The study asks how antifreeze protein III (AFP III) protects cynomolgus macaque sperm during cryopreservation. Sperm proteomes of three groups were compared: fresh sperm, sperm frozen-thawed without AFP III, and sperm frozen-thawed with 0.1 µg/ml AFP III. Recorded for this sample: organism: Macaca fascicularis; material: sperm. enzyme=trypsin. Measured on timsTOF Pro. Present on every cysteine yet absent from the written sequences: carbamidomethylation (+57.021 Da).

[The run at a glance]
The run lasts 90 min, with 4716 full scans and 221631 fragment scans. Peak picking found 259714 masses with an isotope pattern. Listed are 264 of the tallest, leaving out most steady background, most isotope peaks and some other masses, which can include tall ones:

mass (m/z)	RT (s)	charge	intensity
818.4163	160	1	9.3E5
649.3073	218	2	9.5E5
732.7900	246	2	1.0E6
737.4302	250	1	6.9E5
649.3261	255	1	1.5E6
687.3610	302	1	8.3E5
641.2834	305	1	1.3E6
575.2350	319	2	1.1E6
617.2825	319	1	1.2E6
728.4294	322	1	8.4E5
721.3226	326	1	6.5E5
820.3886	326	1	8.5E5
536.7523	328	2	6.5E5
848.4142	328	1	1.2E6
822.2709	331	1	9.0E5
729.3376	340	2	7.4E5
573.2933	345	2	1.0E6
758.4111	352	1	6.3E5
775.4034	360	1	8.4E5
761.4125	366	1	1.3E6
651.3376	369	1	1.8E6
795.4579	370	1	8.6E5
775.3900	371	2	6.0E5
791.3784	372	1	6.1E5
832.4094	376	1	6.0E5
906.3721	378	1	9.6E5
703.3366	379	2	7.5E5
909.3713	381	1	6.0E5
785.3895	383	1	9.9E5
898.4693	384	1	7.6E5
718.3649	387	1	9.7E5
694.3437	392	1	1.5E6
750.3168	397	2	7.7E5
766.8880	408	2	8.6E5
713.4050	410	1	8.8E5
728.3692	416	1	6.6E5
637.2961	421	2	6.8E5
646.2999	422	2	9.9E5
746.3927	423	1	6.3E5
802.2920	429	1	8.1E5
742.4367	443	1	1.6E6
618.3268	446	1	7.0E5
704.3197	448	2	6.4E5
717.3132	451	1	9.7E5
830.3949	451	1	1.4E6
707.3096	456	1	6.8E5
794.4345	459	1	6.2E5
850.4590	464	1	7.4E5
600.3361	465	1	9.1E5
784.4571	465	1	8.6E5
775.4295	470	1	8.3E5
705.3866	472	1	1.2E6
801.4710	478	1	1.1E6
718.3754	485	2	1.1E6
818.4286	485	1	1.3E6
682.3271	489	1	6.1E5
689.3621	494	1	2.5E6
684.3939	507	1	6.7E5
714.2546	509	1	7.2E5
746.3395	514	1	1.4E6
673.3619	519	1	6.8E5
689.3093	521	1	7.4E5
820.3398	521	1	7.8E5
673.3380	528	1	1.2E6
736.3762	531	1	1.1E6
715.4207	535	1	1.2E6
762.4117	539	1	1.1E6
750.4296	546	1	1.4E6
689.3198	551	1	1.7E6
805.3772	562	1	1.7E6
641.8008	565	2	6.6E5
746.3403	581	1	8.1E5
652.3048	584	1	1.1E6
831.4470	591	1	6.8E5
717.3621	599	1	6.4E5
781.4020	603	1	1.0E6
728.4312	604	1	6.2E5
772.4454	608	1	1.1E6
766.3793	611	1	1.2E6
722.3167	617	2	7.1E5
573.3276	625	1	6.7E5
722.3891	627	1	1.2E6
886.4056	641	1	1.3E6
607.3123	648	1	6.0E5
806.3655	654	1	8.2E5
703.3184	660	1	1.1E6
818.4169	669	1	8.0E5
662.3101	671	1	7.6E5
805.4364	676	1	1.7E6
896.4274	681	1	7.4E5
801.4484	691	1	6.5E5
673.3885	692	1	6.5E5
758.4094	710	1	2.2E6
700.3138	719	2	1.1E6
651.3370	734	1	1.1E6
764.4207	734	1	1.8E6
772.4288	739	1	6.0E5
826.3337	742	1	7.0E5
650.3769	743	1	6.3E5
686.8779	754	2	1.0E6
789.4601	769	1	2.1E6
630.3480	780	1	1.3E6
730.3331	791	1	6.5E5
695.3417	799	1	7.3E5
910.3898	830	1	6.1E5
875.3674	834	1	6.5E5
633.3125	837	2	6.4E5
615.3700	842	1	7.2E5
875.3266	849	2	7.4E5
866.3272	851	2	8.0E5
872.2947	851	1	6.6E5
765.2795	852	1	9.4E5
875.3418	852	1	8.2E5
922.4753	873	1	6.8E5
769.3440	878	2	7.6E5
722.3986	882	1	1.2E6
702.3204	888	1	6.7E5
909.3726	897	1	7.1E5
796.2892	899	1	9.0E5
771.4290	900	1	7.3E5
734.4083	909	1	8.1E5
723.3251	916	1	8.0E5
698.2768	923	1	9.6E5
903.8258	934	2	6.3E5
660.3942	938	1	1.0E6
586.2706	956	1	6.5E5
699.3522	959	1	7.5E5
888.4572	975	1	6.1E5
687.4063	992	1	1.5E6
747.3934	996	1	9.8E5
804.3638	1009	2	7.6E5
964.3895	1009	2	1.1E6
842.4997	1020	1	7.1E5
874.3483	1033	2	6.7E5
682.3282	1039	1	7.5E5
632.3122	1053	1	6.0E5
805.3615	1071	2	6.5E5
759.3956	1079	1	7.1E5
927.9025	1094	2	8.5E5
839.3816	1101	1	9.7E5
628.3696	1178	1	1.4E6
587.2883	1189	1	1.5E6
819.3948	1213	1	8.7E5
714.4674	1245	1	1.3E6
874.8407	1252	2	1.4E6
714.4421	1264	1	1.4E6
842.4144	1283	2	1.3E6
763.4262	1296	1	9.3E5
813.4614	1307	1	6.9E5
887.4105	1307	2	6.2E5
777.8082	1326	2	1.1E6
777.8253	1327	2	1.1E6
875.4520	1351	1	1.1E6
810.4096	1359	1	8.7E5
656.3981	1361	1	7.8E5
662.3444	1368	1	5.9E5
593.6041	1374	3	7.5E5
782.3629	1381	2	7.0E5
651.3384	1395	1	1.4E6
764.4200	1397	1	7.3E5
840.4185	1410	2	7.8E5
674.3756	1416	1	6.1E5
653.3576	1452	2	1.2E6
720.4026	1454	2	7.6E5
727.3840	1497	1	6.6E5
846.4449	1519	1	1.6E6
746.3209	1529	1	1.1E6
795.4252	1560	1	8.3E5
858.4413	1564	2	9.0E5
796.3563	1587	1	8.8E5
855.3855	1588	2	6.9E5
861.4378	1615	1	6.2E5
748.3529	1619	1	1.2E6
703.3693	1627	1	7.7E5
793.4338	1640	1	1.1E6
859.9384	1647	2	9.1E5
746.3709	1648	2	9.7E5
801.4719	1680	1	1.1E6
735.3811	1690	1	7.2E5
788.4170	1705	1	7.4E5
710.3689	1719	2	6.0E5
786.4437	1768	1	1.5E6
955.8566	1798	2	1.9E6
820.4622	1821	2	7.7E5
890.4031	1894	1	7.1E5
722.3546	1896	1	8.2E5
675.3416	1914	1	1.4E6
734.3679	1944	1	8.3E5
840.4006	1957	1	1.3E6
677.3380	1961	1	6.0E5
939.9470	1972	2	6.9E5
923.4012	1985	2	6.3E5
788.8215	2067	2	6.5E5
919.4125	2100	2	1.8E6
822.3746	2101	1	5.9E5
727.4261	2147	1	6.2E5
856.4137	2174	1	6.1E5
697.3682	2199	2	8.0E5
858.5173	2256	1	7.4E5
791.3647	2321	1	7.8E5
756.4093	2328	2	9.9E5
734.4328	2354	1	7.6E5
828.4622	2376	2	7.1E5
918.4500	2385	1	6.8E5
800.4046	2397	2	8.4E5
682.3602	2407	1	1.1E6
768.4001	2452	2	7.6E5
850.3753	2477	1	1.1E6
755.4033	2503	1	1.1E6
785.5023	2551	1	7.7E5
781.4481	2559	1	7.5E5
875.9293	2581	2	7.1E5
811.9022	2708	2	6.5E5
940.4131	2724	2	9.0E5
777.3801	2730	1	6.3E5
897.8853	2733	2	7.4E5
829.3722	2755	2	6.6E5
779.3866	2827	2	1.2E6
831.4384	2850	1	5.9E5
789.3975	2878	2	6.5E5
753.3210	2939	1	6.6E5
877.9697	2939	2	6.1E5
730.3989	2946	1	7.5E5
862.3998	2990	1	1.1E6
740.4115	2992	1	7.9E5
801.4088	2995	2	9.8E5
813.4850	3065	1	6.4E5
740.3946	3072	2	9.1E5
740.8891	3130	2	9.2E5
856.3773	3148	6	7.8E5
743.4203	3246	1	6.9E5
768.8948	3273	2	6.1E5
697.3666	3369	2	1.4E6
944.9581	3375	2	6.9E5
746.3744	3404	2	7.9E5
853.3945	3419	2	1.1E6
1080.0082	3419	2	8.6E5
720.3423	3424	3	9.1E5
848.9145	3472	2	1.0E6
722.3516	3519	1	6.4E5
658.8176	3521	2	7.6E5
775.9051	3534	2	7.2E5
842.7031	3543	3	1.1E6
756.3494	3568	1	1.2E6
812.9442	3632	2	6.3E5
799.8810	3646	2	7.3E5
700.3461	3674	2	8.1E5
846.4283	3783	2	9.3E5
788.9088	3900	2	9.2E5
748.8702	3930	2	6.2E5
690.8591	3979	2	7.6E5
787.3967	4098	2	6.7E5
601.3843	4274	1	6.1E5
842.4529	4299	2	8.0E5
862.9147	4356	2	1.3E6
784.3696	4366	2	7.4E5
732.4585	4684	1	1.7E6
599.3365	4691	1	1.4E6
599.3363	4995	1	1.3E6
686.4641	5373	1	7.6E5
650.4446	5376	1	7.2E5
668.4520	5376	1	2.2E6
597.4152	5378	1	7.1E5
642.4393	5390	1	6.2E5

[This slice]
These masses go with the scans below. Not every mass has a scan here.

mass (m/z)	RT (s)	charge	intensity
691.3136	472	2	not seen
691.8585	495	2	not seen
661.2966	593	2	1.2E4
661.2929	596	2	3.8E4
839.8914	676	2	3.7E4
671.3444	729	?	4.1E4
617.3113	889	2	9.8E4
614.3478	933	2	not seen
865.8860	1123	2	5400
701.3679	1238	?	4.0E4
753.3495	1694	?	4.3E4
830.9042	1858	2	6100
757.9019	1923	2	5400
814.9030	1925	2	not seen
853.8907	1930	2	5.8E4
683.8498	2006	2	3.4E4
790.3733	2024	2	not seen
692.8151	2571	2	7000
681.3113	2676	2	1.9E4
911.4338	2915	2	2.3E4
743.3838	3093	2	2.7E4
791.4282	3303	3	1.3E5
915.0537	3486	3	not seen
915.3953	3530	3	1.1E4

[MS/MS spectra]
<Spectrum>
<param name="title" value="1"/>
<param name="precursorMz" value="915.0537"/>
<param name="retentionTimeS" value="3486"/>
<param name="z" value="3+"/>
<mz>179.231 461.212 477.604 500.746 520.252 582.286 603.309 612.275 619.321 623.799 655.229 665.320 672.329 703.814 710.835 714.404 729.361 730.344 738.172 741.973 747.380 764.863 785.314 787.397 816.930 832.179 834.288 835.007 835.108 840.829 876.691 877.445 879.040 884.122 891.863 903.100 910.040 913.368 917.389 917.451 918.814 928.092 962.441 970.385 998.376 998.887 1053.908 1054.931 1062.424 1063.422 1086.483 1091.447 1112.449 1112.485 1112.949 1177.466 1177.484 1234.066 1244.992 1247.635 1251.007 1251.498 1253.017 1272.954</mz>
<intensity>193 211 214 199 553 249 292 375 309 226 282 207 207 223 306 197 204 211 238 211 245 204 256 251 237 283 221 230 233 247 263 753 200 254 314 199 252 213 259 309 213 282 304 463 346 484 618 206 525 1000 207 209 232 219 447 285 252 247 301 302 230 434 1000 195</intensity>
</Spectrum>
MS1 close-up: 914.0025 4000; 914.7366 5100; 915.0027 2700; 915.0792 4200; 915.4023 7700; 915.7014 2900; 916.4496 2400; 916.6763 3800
Possible identities:
  LQFMVQGCEN[-17.0265]M[+15.9949]CPSMNLFSHGTR, 0.40
Identified fragments: b4 520.252, b5 619.321, y11++ 623.799, y12++ 703.814, b6-H2O 729.361, b6-NH3 730.344, b6 747.380, y16++ 970.385, y17++ 998.887, y18-H2O++ 1053.908, y19++ 1112.449, y19++ iso1 1112.949, y21++ 1251.498

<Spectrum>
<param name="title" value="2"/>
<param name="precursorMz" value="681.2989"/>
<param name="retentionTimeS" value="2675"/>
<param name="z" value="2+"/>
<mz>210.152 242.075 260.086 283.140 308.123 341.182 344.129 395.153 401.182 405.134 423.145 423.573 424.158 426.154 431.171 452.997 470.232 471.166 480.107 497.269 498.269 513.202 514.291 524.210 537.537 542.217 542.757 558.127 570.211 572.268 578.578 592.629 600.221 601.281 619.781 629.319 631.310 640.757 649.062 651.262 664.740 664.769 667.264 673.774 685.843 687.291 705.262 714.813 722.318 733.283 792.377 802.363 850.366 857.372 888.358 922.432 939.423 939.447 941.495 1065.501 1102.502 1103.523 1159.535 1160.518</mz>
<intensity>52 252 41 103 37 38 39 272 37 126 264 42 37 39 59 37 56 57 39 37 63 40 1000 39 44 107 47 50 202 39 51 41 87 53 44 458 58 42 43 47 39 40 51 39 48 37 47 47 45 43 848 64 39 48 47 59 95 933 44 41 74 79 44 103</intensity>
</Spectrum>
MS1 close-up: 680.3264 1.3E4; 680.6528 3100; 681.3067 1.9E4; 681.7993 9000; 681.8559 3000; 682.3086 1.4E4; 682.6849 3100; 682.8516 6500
Possible identities:
  DSGYFYDPIER, 0.99
Identified fragments: b3-H2O 242.075, b3 260.086, internal-SGY 308.123, a4 395.153, b4-H2O 405.134, b4 423.145, y7++ 470.232, y4-NH3 497.269, y4 514.291, a5 542.217, y8-H2O++ 542.757, b5 570.211, y5 629.319, b6 733.283, y6 792.377, y7-NH3 922.432, y7 939.447, y8 1102.502, y9 1159.535

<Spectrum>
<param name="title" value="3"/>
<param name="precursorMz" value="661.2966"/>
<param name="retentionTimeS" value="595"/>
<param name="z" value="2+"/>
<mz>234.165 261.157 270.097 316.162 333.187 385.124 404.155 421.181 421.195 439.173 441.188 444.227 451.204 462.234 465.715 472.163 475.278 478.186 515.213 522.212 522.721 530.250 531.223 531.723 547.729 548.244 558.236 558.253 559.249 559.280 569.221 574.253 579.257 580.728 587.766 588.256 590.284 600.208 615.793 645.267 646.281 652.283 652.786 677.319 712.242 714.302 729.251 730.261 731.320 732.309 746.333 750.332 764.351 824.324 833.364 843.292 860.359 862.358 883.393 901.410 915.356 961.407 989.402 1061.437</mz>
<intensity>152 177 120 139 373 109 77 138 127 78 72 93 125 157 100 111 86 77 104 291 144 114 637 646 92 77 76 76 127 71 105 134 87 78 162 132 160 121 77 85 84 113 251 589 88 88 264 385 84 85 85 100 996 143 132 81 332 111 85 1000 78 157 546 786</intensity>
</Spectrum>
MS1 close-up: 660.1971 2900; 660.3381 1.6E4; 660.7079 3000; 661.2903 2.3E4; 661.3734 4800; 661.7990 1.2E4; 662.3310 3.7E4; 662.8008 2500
Possible identities:
  FLCHSSQEWK, 0.99
Identified fragments: b2 261.157, y2-NH3 316.162, y2 333.187, internal-CHS 385.124, b3 421.195, y3-H2O 444.227, y7++ 451.204, y3 462.234, y8-H2O++ 522.212, y8-NH3++ 522.721, a4 530.250, y8++ 531.223, y8++ iso1 531.723, b4 558.253, y9-NH3++ 579.257, y9++ 587.766, b9++ 588.256, y4 590.284, b5 645.267, precursor-H2O++ 652.283, precursor-NH3++ 652.786, y5 677.319, b6-H2O 714.302, b6 732.309, y6-H2O 746.333, y6 764.351, b7 860.359, y7-H2O 883.393, y7 901.410, a8 961.407, b8 989.402, y8 1061.437

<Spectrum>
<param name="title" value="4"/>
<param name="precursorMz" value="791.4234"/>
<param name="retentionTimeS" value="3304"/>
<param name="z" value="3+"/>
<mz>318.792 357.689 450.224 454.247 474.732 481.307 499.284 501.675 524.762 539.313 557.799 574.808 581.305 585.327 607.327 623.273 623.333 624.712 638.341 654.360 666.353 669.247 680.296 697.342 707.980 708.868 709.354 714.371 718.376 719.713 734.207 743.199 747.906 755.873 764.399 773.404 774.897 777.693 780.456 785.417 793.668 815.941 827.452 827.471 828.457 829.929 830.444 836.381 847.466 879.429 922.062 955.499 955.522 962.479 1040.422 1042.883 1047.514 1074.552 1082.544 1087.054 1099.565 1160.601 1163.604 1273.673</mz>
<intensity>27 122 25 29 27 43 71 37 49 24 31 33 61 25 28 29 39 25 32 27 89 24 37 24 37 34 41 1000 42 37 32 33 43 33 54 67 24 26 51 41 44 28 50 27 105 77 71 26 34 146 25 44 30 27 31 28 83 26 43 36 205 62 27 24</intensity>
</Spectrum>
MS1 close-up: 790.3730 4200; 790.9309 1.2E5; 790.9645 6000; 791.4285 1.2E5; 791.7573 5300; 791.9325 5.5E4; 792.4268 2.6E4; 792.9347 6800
Possible identities:
  AKPGSFYQPALLGSQIPEEALR, 0.90
Identified fragments: y6++ 357.689, internal-PALLGS 539.313, y12-H2O++ 654.360, internal-PGSFYQ 680.296, y6-NH3 697.342, y6 714.371, b15-H2O++ 764.399, b15++ 773.404, precursor-H2O+++ 785.417, y7 827.471, b16++ 829.929, b8 879.429, y8 955.522, b10 1047.514, y10-NH3 1082.544, y20++ 1087.054, y10 1099.565, b11 1160.601, b12 1273.673

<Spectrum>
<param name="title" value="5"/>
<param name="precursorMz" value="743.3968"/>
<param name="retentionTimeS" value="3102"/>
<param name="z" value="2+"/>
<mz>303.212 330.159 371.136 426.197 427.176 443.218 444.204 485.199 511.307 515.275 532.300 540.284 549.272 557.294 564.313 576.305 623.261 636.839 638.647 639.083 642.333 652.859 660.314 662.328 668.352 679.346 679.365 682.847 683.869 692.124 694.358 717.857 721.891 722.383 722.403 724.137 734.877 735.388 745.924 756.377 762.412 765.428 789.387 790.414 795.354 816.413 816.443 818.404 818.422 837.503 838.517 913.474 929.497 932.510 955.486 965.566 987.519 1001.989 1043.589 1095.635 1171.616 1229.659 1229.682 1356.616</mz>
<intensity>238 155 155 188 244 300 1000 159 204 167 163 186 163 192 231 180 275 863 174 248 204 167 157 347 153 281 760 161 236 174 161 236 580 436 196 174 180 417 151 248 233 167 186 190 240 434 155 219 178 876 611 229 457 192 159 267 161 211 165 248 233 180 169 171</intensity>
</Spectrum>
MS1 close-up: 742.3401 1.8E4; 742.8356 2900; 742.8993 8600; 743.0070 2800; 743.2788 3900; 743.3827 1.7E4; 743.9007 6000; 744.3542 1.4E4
Possible identities:
  NVTEIIHFWK[+43.0058]R, 0.65
Identified fragments: b4-H2O 426.197, b4-NH3 427.176, b4 444.204, y3-NH3 515.275, y3 532.300, b5 557.294, y9++ 636.839, y4-NH3 662.328, y4 679.365, precursor-NH3++ 734.877, b7-NH3 790.414, y5 816.413, y6 929.497, y8 1171.616

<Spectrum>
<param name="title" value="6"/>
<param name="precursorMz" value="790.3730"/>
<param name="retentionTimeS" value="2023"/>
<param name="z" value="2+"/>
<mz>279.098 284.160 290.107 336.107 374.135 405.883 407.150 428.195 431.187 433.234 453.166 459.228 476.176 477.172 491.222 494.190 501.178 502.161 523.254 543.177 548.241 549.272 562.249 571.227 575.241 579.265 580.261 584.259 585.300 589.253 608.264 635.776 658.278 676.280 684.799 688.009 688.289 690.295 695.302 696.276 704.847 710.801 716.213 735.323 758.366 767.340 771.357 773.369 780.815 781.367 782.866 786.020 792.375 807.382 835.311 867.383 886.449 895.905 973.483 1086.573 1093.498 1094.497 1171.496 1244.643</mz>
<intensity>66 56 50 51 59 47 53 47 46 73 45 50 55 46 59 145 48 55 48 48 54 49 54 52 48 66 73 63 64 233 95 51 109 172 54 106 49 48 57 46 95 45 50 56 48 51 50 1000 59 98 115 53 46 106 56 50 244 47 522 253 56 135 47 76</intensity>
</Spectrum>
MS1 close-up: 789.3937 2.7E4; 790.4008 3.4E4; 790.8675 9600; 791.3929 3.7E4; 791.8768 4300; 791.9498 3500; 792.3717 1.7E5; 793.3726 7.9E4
Possible identities:
  DGYGTLSLPDQQTGK, 0.90
Identified fragments: y4 433.234, b5-H2O 476.176, b5 494.190, y11-H2O++ 585.300, b6-H2O 589.253, b7-H2O 676.280, y7 773.369, precursor-H2O++ 781.367, b8 807.382, y8 886.449, y9 973.483, y10 1086.573, y12 1244.643

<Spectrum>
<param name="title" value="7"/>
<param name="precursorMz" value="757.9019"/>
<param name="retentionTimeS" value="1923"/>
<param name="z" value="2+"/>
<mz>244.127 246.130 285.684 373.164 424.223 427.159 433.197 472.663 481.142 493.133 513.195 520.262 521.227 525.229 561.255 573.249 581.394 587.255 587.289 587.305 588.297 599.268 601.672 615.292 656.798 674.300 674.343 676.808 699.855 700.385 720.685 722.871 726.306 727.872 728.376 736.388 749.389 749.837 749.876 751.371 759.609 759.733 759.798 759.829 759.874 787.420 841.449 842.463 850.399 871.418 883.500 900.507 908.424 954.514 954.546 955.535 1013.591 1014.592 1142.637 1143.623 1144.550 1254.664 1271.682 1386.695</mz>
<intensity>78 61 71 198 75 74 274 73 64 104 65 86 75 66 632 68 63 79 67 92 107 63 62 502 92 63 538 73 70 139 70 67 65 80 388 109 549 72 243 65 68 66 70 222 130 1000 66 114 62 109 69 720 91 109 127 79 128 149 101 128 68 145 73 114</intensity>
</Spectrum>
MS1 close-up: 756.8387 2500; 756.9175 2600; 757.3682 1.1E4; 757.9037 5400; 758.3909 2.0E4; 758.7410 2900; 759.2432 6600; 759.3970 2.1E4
Possible identities:
  KDEEILLLQEER, 0.99
Identified fragments: b2 244.127, b3 373.164, y3 433.197, y4 561.255, b5 615.292, y5 674.343, a6 700.385, b6 728.376, precursor-NH3++ 749.389, y6 787.420, b7 841.449, y7-NH3 883.500, y7 900.507, b8 954.546, y8 1013.591, y8 iso1 1014.592, y9 1142.637, y10-NH3 1254.664, y10 1271.682, y11 1386.695

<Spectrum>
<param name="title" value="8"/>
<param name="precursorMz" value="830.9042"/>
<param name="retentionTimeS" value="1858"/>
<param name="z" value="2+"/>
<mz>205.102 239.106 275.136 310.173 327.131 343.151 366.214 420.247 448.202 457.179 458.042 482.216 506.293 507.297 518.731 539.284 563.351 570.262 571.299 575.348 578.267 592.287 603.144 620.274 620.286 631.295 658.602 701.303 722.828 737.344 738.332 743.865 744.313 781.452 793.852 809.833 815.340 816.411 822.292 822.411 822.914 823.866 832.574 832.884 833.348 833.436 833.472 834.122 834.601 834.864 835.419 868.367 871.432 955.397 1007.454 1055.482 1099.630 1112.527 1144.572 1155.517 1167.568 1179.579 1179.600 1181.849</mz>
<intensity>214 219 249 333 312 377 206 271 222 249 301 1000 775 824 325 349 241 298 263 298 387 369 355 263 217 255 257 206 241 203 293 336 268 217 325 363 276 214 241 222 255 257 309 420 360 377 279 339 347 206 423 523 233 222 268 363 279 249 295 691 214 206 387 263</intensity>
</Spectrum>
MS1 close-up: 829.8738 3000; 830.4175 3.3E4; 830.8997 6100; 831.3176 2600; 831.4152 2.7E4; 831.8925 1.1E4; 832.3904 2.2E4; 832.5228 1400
Possible identities:
  ICAHPASMSVTPVYK, 0.50
Identified fragments: y2 310.173, b4 482.216, y4 506.293, b10-H2O++ 518.731, b11++ 578.267, b7 737.344, precursor-NH3++ 822.411, precursor-NH3++ iso1 822.914, b8 868.367, b9 955.397, b11 1155.517, y11 1179.600

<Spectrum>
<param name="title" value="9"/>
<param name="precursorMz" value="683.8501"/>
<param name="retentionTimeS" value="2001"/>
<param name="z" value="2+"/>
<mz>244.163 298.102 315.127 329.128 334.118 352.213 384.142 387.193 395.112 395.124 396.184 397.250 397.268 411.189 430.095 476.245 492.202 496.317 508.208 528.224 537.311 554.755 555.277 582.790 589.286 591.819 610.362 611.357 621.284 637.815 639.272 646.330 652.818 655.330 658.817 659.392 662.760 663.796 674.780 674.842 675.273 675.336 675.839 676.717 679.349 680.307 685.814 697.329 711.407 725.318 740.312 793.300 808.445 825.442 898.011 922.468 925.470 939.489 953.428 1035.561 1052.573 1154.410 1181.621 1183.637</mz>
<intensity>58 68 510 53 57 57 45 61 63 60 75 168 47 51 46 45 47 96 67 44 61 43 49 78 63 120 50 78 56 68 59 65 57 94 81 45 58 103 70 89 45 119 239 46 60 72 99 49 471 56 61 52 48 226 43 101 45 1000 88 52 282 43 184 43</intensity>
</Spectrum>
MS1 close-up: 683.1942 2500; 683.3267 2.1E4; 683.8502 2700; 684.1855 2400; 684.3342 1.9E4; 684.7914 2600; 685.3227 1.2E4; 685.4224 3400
Possible identities:
  GQELNNTNVHLK, 0.99
Identified fragments: b3-NH3 298.102, b3 315.127, y3 397.250, b4-NH3 411.189, y4 496.317, y10-NH3++ 582.790, y5 610.362, b6-NH3 639.272, y11-H2O++ 646.330, y11++ 655.330, precursor-H2O++ 674.842, precursor-NH3++ 675.336, y6 711.407, b7-NH3 740.312, y7 825.442, y8-NH3 922.468, y8 939.489, b9-NH3 953.428, y9-NH3 1035.561, y9 1052.573, y10 1181.621

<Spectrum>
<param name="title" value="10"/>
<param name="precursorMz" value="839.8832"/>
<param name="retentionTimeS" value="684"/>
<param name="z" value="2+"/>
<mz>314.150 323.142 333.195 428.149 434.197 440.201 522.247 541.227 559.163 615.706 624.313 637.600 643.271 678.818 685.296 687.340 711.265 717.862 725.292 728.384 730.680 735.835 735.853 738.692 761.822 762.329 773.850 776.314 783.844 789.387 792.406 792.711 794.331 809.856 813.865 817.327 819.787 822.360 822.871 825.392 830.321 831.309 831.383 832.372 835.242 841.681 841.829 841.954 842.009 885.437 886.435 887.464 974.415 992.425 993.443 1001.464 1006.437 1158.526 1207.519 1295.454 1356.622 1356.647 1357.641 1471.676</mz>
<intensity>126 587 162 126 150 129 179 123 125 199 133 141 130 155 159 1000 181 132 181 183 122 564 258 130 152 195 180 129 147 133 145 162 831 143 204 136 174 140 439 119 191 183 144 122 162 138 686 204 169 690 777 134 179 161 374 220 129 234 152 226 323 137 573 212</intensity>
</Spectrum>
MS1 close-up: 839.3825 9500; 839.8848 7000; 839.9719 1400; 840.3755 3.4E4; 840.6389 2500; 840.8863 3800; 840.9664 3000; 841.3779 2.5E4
Possible identities:
  AHNPTGTDPTPEQWK, 0.75
Identified fragments: b3 323.142, y2 333.195, y12++ 678.818, y5 687.340, y13++ 735.853, b8-H2O 776.314, b8 794.331, precursor-NH3++ 831.383, y7 885.437, y7 iso1 886.435, b10-H2O 974.415, b10 992.425, y10 1158.526, y12 1356.647

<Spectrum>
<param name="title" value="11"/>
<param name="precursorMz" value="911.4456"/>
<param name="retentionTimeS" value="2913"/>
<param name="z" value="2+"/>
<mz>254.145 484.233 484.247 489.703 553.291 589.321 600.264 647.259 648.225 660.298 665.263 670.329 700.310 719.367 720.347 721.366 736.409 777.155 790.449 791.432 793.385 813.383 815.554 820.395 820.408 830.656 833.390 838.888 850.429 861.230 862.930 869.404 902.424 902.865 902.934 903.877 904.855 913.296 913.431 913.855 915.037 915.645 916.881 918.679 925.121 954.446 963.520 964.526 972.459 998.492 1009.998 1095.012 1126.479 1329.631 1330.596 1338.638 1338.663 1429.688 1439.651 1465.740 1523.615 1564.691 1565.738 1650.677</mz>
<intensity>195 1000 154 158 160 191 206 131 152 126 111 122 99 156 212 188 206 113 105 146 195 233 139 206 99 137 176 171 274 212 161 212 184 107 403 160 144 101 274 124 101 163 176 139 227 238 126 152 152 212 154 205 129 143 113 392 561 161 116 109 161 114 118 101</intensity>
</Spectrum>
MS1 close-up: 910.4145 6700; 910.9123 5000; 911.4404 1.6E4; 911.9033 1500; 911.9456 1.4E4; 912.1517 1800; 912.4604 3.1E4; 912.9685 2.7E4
Possible identities:
  PVGETPDYINFNNITK, 0.90
Identified fragments: b3 254.145, b5 484.247, y5 589.321, y6-NH3 719.367, y12++ 720.347, y6 736.409, y14++ 813.383, y7 850.429, y15++ 862.930, precursor-NH3++ 902.934, b9-H2O 954.446, y8 963.520, y8 iso1 964.526, b9 972.459, b12-H2O 1329.631, b12-NH3 1330.596, y11 1338.663

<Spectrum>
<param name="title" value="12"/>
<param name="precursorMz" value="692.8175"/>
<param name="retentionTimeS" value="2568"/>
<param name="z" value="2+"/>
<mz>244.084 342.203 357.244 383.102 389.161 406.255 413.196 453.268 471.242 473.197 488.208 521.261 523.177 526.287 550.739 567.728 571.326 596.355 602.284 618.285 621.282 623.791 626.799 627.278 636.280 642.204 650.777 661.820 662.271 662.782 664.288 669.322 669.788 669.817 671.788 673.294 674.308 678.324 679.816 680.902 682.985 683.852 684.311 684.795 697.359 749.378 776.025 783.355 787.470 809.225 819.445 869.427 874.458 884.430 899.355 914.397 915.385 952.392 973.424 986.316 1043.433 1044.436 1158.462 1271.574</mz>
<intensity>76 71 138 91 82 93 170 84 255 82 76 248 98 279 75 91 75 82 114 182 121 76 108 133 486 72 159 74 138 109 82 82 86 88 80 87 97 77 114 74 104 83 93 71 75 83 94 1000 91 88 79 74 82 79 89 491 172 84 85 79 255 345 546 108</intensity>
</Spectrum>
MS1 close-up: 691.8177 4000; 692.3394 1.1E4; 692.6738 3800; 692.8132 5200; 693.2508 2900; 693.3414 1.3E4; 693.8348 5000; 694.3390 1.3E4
Possible identities:
  LLDEMFDSTASR, 0.99
Identified fragments: b3 342.203, b4 471.242, y5 521.261, b5 602.284, y6-H2O 618.285, y11-H2O++ 627.278, y11++ 636.280, precursor-NH3++ 684.311, y7 783.355, y8 914.397, y9 1043.433, y10 1158.462, y11 1271.574

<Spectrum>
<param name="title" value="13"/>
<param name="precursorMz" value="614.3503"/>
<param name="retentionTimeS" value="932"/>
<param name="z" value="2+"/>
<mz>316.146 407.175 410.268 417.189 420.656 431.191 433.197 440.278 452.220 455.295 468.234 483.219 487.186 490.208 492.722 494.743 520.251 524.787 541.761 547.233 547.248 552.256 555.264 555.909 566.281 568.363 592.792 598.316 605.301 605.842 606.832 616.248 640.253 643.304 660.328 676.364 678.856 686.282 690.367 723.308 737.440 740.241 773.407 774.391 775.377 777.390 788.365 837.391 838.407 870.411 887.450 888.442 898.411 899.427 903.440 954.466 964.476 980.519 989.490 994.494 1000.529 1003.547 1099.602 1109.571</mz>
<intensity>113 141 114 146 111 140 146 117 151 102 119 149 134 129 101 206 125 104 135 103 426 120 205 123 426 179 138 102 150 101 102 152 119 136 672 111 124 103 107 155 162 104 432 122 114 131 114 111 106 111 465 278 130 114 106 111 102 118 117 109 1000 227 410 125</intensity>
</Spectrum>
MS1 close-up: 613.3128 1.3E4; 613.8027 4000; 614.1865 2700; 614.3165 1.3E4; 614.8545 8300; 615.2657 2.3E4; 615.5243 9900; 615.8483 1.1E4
Possible identities:
  KVINLINEER, 0.99
Identified fragments: y3 433.197, b4 455.295, y4 547.248, precursor-NH3++ 605.842, y5-NH3 643.304, y5 660.328, y6 773.407, y7-NH3 870.411, y7 887.450, y8 1000.529, y9 1099.602

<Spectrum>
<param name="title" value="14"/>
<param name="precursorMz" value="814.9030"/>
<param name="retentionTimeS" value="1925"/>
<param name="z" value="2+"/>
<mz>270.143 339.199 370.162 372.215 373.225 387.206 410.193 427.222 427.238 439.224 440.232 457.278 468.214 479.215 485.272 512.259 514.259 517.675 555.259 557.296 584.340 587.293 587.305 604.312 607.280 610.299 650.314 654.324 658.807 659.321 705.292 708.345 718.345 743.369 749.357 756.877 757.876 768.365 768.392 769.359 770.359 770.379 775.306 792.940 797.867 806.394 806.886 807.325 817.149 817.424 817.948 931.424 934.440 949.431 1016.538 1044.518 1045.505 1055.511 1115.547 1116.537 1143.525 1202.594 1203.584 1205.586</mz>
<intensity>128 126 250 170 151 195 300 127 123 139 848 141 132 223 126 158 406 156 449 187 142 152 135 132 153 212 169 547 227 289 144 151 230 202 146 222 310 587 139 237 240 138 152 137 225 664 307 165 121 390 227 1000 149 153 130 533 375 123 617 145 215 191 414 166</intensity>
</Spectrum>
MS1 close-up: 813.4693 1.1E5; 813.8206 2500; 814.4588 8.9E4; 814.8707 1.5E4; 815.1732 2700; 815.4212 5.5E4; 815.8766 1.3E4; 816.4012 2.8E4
Possible identities:
  GGVVNSALYNVDAGHR, 0.99
Identified fragments: b5-NH3 410.193, b5 427.222, y4 440.232, b6 514.259, y5 555.259, y12-NH3++ 650.314, y6 654.324, y12++ 658.807, y13++ 708.345, y14-NH3++ 749.357, y14++ 757.876, y7 768.365, precursor-NH3++ 806.394, y8 931.424, y9 1044.518, y10 1115.547, y11 1202.594

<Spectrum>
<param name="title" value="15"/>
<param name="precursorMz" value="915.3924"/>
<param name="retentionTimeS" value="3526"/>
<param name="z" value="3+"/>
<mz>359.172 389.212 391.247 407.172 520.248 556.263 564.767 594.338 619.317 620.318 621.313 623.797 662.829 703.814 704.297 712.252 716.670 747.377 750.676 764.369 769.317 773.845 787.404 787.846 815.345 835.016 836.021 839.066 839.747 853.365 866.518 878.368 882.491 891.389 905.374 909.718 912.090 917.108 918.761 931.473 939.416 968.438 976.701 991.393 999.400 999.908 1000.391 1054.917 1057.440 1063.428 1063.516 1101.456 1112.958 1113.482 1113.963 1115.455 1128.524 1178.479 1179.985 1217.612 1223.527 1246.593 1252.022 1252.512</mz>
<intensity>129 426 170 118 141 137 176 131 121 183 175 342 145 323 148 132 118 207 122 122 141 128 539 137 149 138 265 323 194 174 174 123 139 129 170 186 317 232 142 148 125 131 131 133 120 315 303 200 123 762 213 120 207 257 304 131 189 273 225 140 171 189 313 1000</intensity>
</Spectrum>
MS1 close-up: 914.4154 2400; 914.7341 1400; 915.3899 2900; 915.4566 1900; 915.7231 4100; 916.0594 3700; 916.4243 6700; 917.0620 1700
Possible identities:
  LQFMVQGCENMCPSMNLFSHGTR, 0.90
Identified fragments: internal-MVQ 359.172, b3 389.212, internal-QFM 407.172, b4 520.248, b5 619.317, y11++ 623.797, y12++ 703.814, b6 747.377, y21+++ 835.016, precursor-NH3+++ 909.718, y8 931.473, y17++ 999.400, y18-NH3++ 1054.917, y18++ 1063.428, y19++ 1112.958, y20++ 1178.479, y11 1246.593, y21++ 1252.022

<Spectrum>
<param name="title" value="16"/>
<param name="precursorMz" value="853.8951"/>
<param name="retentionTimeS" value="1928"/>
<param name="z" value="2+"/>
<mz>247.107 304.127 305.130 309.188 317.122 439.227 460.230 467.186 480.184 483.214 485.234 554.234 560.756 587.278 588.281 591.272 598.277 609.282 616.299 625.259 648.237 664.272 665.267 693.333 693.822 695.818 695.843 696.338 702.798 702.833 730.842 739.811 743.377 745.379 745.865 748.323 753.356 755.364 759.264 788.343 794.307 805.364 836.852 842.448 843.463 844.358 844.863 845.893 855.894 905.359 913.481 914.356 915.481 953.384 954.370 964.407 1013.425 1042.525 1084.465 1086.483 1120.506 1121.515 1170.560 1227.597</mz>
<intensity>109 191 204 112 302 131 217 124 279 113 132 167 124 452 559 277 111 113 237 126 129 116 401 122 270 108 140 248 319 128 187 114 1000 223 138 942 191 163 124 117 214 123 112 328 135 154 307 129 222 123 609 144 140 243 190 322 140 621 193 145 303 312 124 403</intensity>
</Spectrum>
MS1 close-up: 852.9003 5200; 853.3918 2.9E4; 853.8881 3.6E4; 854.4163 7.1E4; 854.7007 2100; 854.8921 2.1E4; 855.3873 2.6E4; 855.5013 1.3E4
Possible identities:
  GCVYGQEAVRPSVGPM, 0.99
Identified fragments: y2 247.107, y3 304.127, b3 317.122, b4 480.184, b10++ 560.756, y6 587.278, b11++ 609.282, b6-NH3 648.237, b6 665.267, b13-H2O++ 693.333, b13-NH3++ 693.822, y13++ 695.843, b14++ 730.842, y7 743.377, b7 794.307, y8 842.448, y9 913.481, b9 964.407, y10 1042.525, b10 1120.506, b10 iso1 1121.515, y12 1227.597

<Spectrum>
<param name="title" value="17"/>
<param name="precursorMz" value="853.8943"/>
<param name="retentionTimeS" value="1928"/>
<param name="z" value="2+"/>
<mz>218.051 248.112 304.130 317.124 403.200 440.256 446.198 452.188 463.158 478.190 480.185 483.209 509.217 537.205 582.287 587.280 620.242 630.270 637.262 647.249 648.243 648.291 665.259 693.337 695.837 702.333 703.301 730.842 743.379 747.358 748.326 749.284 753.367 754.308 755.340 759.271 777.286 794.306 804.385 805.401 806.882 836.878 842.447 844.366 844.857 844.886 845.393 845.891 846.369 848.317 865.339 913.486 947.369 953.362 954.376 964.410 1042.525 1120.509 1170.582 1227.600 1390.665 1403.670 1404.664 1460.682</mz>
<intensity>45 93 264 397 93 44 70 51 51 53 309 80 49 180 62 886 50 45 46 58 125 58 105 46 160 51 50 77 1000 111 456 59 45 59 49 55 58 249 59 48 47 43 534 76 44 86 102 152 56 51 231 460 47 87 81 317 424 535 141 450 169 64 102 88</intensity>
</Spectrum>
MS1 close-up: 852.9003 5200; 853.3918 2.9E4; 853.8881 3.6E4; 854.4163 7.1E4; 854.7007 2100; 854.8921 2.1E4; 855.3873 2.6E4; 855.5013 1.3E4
The same precursor as scan 16 and at about the same time. Recurring here: scan 16's y3, y6, y7, y8, y9, y10, y12 and y13++.
Possible identities:
  GCVYGQEAVRPSVGPM, 0.99
Identified fragments: y3 304.130, b3 317.124, y4 403.200, internal-VRPS 440.256, internal-YGQE 478.190, b4 480.185, b5 537.205, y6 587.280, b6-H2O 647.249, b6-NH3 648.243, b6 665.259, y13++ 695.837, b13++ 702.333, b14++ 730.842, y7 743.379, b7-NH3 777.286, b7 794.306, y8 842.447, precursor-H2O++ 844.886, precursor-H2O++ iso1 845.393, precursor-H2O++ iso2 845.891, b8-NH3 848.317, b8 865.339, y9 913.486, b9 964.410, y10 1042.525, b10 1120.509, y11 1170.582, y12 1227.600, y13 1390.665, b13 1403.670, b13 iso1 1404.664, b14 1460.682

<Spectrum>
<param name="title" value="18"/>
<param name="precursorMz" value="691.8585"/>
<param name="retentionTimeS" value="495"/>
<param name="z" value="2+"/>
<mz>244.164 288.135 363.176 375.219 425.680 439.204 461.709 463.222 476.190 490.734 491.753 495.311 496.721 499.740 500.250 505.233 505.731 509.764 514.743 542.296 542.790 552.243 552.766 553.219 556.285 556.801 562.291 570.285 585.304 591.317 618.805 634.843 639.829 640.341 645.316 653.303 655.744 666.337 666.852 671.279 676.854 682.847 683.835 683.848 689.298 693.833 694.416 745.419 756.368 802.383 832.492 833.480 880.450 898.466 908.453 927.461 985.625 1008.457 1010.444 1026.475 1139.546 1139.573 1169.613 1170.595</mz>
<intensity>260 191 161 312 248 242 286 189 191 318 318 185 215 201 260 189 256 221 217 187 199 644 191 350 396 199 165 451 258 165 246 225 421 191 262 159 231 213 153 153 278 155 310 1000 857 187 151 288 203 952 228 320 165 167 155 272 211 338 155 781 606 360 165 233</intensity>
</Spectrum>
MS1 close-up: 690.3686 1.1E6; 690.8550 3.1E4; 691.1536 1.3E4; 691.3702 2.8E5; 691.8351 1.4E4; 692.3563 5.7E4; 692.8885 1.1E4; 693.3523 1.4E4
Possible identities:
  NVSHNHISHIPK, 0.99
Identified fragments: y2 244.164, b9-NH3++ 505.233, b5 552.243, b10++ 570.285, y10++ 585.304, b11++ 618.805, y11++ 634.843, precursor-H2O++ 682.847, b6 689.298, y6 694.416, b7 802.383, b9-H2O 1008.457, b9 1026.475, b10 1139.573, y10 1169.613

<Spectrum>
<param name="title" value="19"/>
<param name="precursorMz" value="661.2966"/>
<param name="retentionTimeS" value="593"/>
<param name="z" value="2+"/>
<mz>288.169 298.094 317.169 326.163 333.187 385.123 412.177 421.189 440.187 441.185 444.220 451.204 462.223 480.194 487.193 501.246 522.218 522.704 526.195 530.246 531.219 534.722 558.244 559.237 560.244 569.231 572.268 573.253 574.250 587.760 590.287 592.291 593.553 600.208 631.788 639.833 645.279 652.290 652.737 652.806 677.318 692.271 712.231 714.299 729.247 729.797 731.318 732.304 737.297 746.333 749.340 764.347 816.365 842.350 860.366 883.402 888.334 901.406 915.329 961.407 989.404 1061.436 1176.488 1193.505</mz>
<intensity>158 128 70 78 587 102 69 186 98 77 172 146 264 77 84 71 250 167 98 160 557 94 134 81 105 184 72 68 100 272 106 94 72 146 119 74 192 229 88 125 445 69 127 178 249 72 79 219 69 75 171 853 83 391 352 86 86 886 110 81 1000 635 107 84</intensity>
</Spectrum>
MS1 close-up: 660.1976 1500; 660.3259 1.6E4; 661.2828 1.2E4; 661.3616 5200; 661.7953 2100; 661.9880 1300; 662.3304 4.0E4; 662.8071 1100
The same precursor as scan 3 and at about the same time. Recurring here: that scan's y4, y5, y6, y7, y7++, y8, y8++ and y9++.
Possible identities:
  FLCHSSQEWK, 0.99
Identified fragments: internal-CH 298.094, y2 333.187, internal-CHS 385.123, b3 421.189, internal-HSSQ 440.187, y3-H2O 444.220, y7++ 451.204, y3 462.223, y8-H2O++ 522.218, y8-NH3++ 522.704, a4 530.246, y8++ 531.219, b4 558.244, y4-H2O 572.268, y4-NH3 573.253, y9++ 587.760, y4 590.287, b5 645.279, precursor-H2O++ 652.290, y5 677.318, b6-H2O 714.299, b6 732.304, y6-H2O 746.333, y6 764.347, b7-H2O 842.350, b7 860.366, y7-H2O 883.402, y7 901.406, a8 961.407, b8 989.404, y8 1061.436

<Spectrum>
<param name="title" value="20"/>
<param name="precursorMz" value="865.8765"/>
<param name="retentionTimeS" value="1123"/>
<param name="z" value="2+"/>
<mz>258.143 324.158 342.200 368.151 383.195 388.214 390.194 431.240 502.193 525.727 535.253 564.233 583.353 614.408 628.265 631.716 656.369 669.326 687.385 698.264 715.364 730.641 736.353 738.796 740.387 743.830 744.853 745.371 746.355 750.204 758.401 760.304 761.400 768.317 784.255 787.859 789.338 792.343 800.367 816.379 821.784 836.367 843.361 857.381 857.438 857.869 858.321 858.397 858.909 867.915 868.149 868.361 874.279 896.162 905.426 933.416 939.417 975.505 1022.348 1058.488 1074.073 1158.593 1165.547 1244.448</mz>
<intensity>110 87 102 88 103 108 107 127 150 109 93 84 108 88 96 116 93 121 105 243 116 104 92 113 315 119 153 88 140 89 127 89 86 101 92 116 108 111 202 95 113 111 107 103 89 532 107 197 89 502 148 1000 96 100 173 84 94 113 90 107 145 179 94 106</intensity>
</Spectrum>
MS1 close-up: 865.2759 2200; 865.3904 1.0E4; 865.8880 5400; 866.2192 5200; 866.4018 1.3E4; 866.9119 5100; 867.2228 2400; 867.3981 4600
Possible identities:
  SQEEHSQLQEQMEK, 0.70
Identified fragments: y2-H2O 258.143, b9-NH3++ 525.727, y4 535.253, b6 698.264, y6 792.343, y7 905.426

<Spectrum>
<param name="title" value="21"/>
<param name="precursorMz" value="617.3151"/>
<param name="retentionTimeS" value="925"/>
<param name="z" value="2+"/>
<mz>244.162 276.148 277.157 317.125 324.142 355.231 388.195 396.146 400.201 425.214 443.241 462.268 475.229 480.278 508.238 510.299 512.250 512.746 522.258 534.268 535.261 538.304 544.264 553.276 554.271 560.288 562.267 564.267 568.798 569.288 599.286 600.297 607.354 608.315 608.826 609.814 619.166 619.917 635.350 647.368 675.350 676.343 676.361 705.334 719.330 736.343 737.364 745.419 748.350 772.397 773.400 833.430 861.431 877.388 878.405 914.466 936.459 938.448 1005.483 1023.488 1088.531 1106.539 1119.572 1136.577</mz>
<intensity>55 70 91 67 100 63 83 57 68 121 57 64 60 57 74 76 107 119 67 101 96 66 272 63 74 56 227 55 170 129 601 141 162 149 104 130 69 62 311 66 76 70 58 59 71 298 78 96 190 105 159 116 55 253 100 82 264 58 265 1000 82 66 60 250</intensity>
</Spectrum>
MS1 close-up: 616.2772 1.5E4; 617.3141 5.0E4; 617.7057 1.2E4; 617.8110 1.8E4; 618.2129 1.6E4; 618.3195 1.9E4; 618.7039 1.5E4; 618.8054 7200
Possible identities:
  PLSSLHHWEK, 0.99
Identified fragments: y2 276.148, internal-HW 324.142, y6++ 425.214, b5-H2O 480.278, y8++ 512.250, b9-H2O++ 535.261, b9++ 544.264, y9++ 568.798, y4 599.286, a6 607.354, precursor-H2O++ 608.315, b6 635.350, y5 736.343, b7 772.397, y7 936.459, y8-H2O 1005.483, y8 1023.488, y9 1136.577

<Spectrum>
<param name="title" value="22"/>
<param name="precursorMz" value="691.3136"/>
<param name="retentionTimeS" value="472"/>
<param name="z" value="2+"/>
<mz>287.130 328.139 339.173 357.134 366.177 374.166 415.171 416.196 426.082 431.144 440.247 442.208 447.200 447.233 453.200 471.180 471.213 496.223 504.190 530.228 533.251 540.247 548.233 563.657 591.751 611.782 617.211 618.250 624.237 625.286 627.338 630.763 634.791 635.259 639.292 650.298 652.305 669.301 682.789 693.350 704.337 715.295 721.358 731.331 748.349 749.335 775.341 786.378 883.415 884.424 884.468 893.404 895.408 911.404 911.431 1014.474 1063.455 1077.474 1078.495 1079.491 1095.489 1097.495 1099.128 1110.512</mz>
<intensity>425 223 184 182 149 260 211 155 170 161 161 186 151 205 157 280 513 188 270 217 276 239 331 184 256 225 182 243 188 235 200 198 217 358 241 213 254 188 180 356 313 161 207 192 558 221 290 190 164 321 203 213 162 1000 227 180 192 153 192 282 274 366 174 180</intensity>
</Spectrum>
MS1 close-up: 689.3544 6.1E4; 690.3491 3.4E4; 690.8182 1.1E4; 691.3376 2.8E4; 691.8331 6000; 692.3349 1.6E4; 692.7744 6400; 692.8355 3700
Possible identities:
  CLHHSIYPSPGN, 0.99
Identified fragments: y3 287.130, y4-NH3 357.134, y4 374.166, b7-H2O++ 447.200, y5-H2O 453.200, y5 471.213, b4-H2O 530.228, b4 548.233, b11++ 625.286, b5 635.259, precursor-NH3++ 682.789, b6 748.349, a7 883.415, b7-H2O 893.404, b7 911.404, b9-H2O 1077.474, b9 1095.489

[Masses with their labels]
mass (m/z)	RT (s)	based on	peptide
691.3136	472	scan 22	CLHHSIYPSPGN
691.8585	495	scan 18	NVSHNHISHIPK
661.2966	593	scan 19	FLCHSSQEWK
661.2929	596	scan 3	FLCHSSQEWK
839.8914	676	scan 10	AHNPTGTDPTPEQWK (uncertain)
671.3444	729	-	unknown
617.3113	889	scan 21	PLSSLHHWEK
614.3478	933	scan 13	KVINLINEER
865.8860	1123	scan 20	SQEEHSQLQEQMEK (uncertain)
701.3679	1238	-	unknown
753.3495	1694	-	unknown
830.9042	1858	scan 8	ICAHPASMSVTPVYK (uncertain)
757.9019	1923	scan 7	KDEEILLLQEER
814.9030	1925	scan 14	GGVVNSALYNVDAGHR
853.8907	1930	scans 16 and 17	GCVYGQEAVRPSVGPM
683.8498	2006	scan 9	GQELNNTNVHLK
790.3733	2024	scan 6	DGYGTLSLPDQQTGK
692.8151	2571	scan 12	LLDEMFDSTASR
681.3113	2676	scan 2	DSGYFYDPIER
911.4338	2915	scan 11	PVGETPDYINFNNITK
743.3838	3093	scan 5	NVTEIIHFWK[+43.0058]R (uncertain)
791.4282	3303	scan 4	AKPGSFYQPALLGSQIPEEALR
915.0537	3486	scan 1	LQFMVQGCEN[-17.0265]M[+15.9949]CPSMNLFSHGTR (only a guess)
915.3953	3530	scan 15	LQFMVQGCENMCPSMNLFSHGTR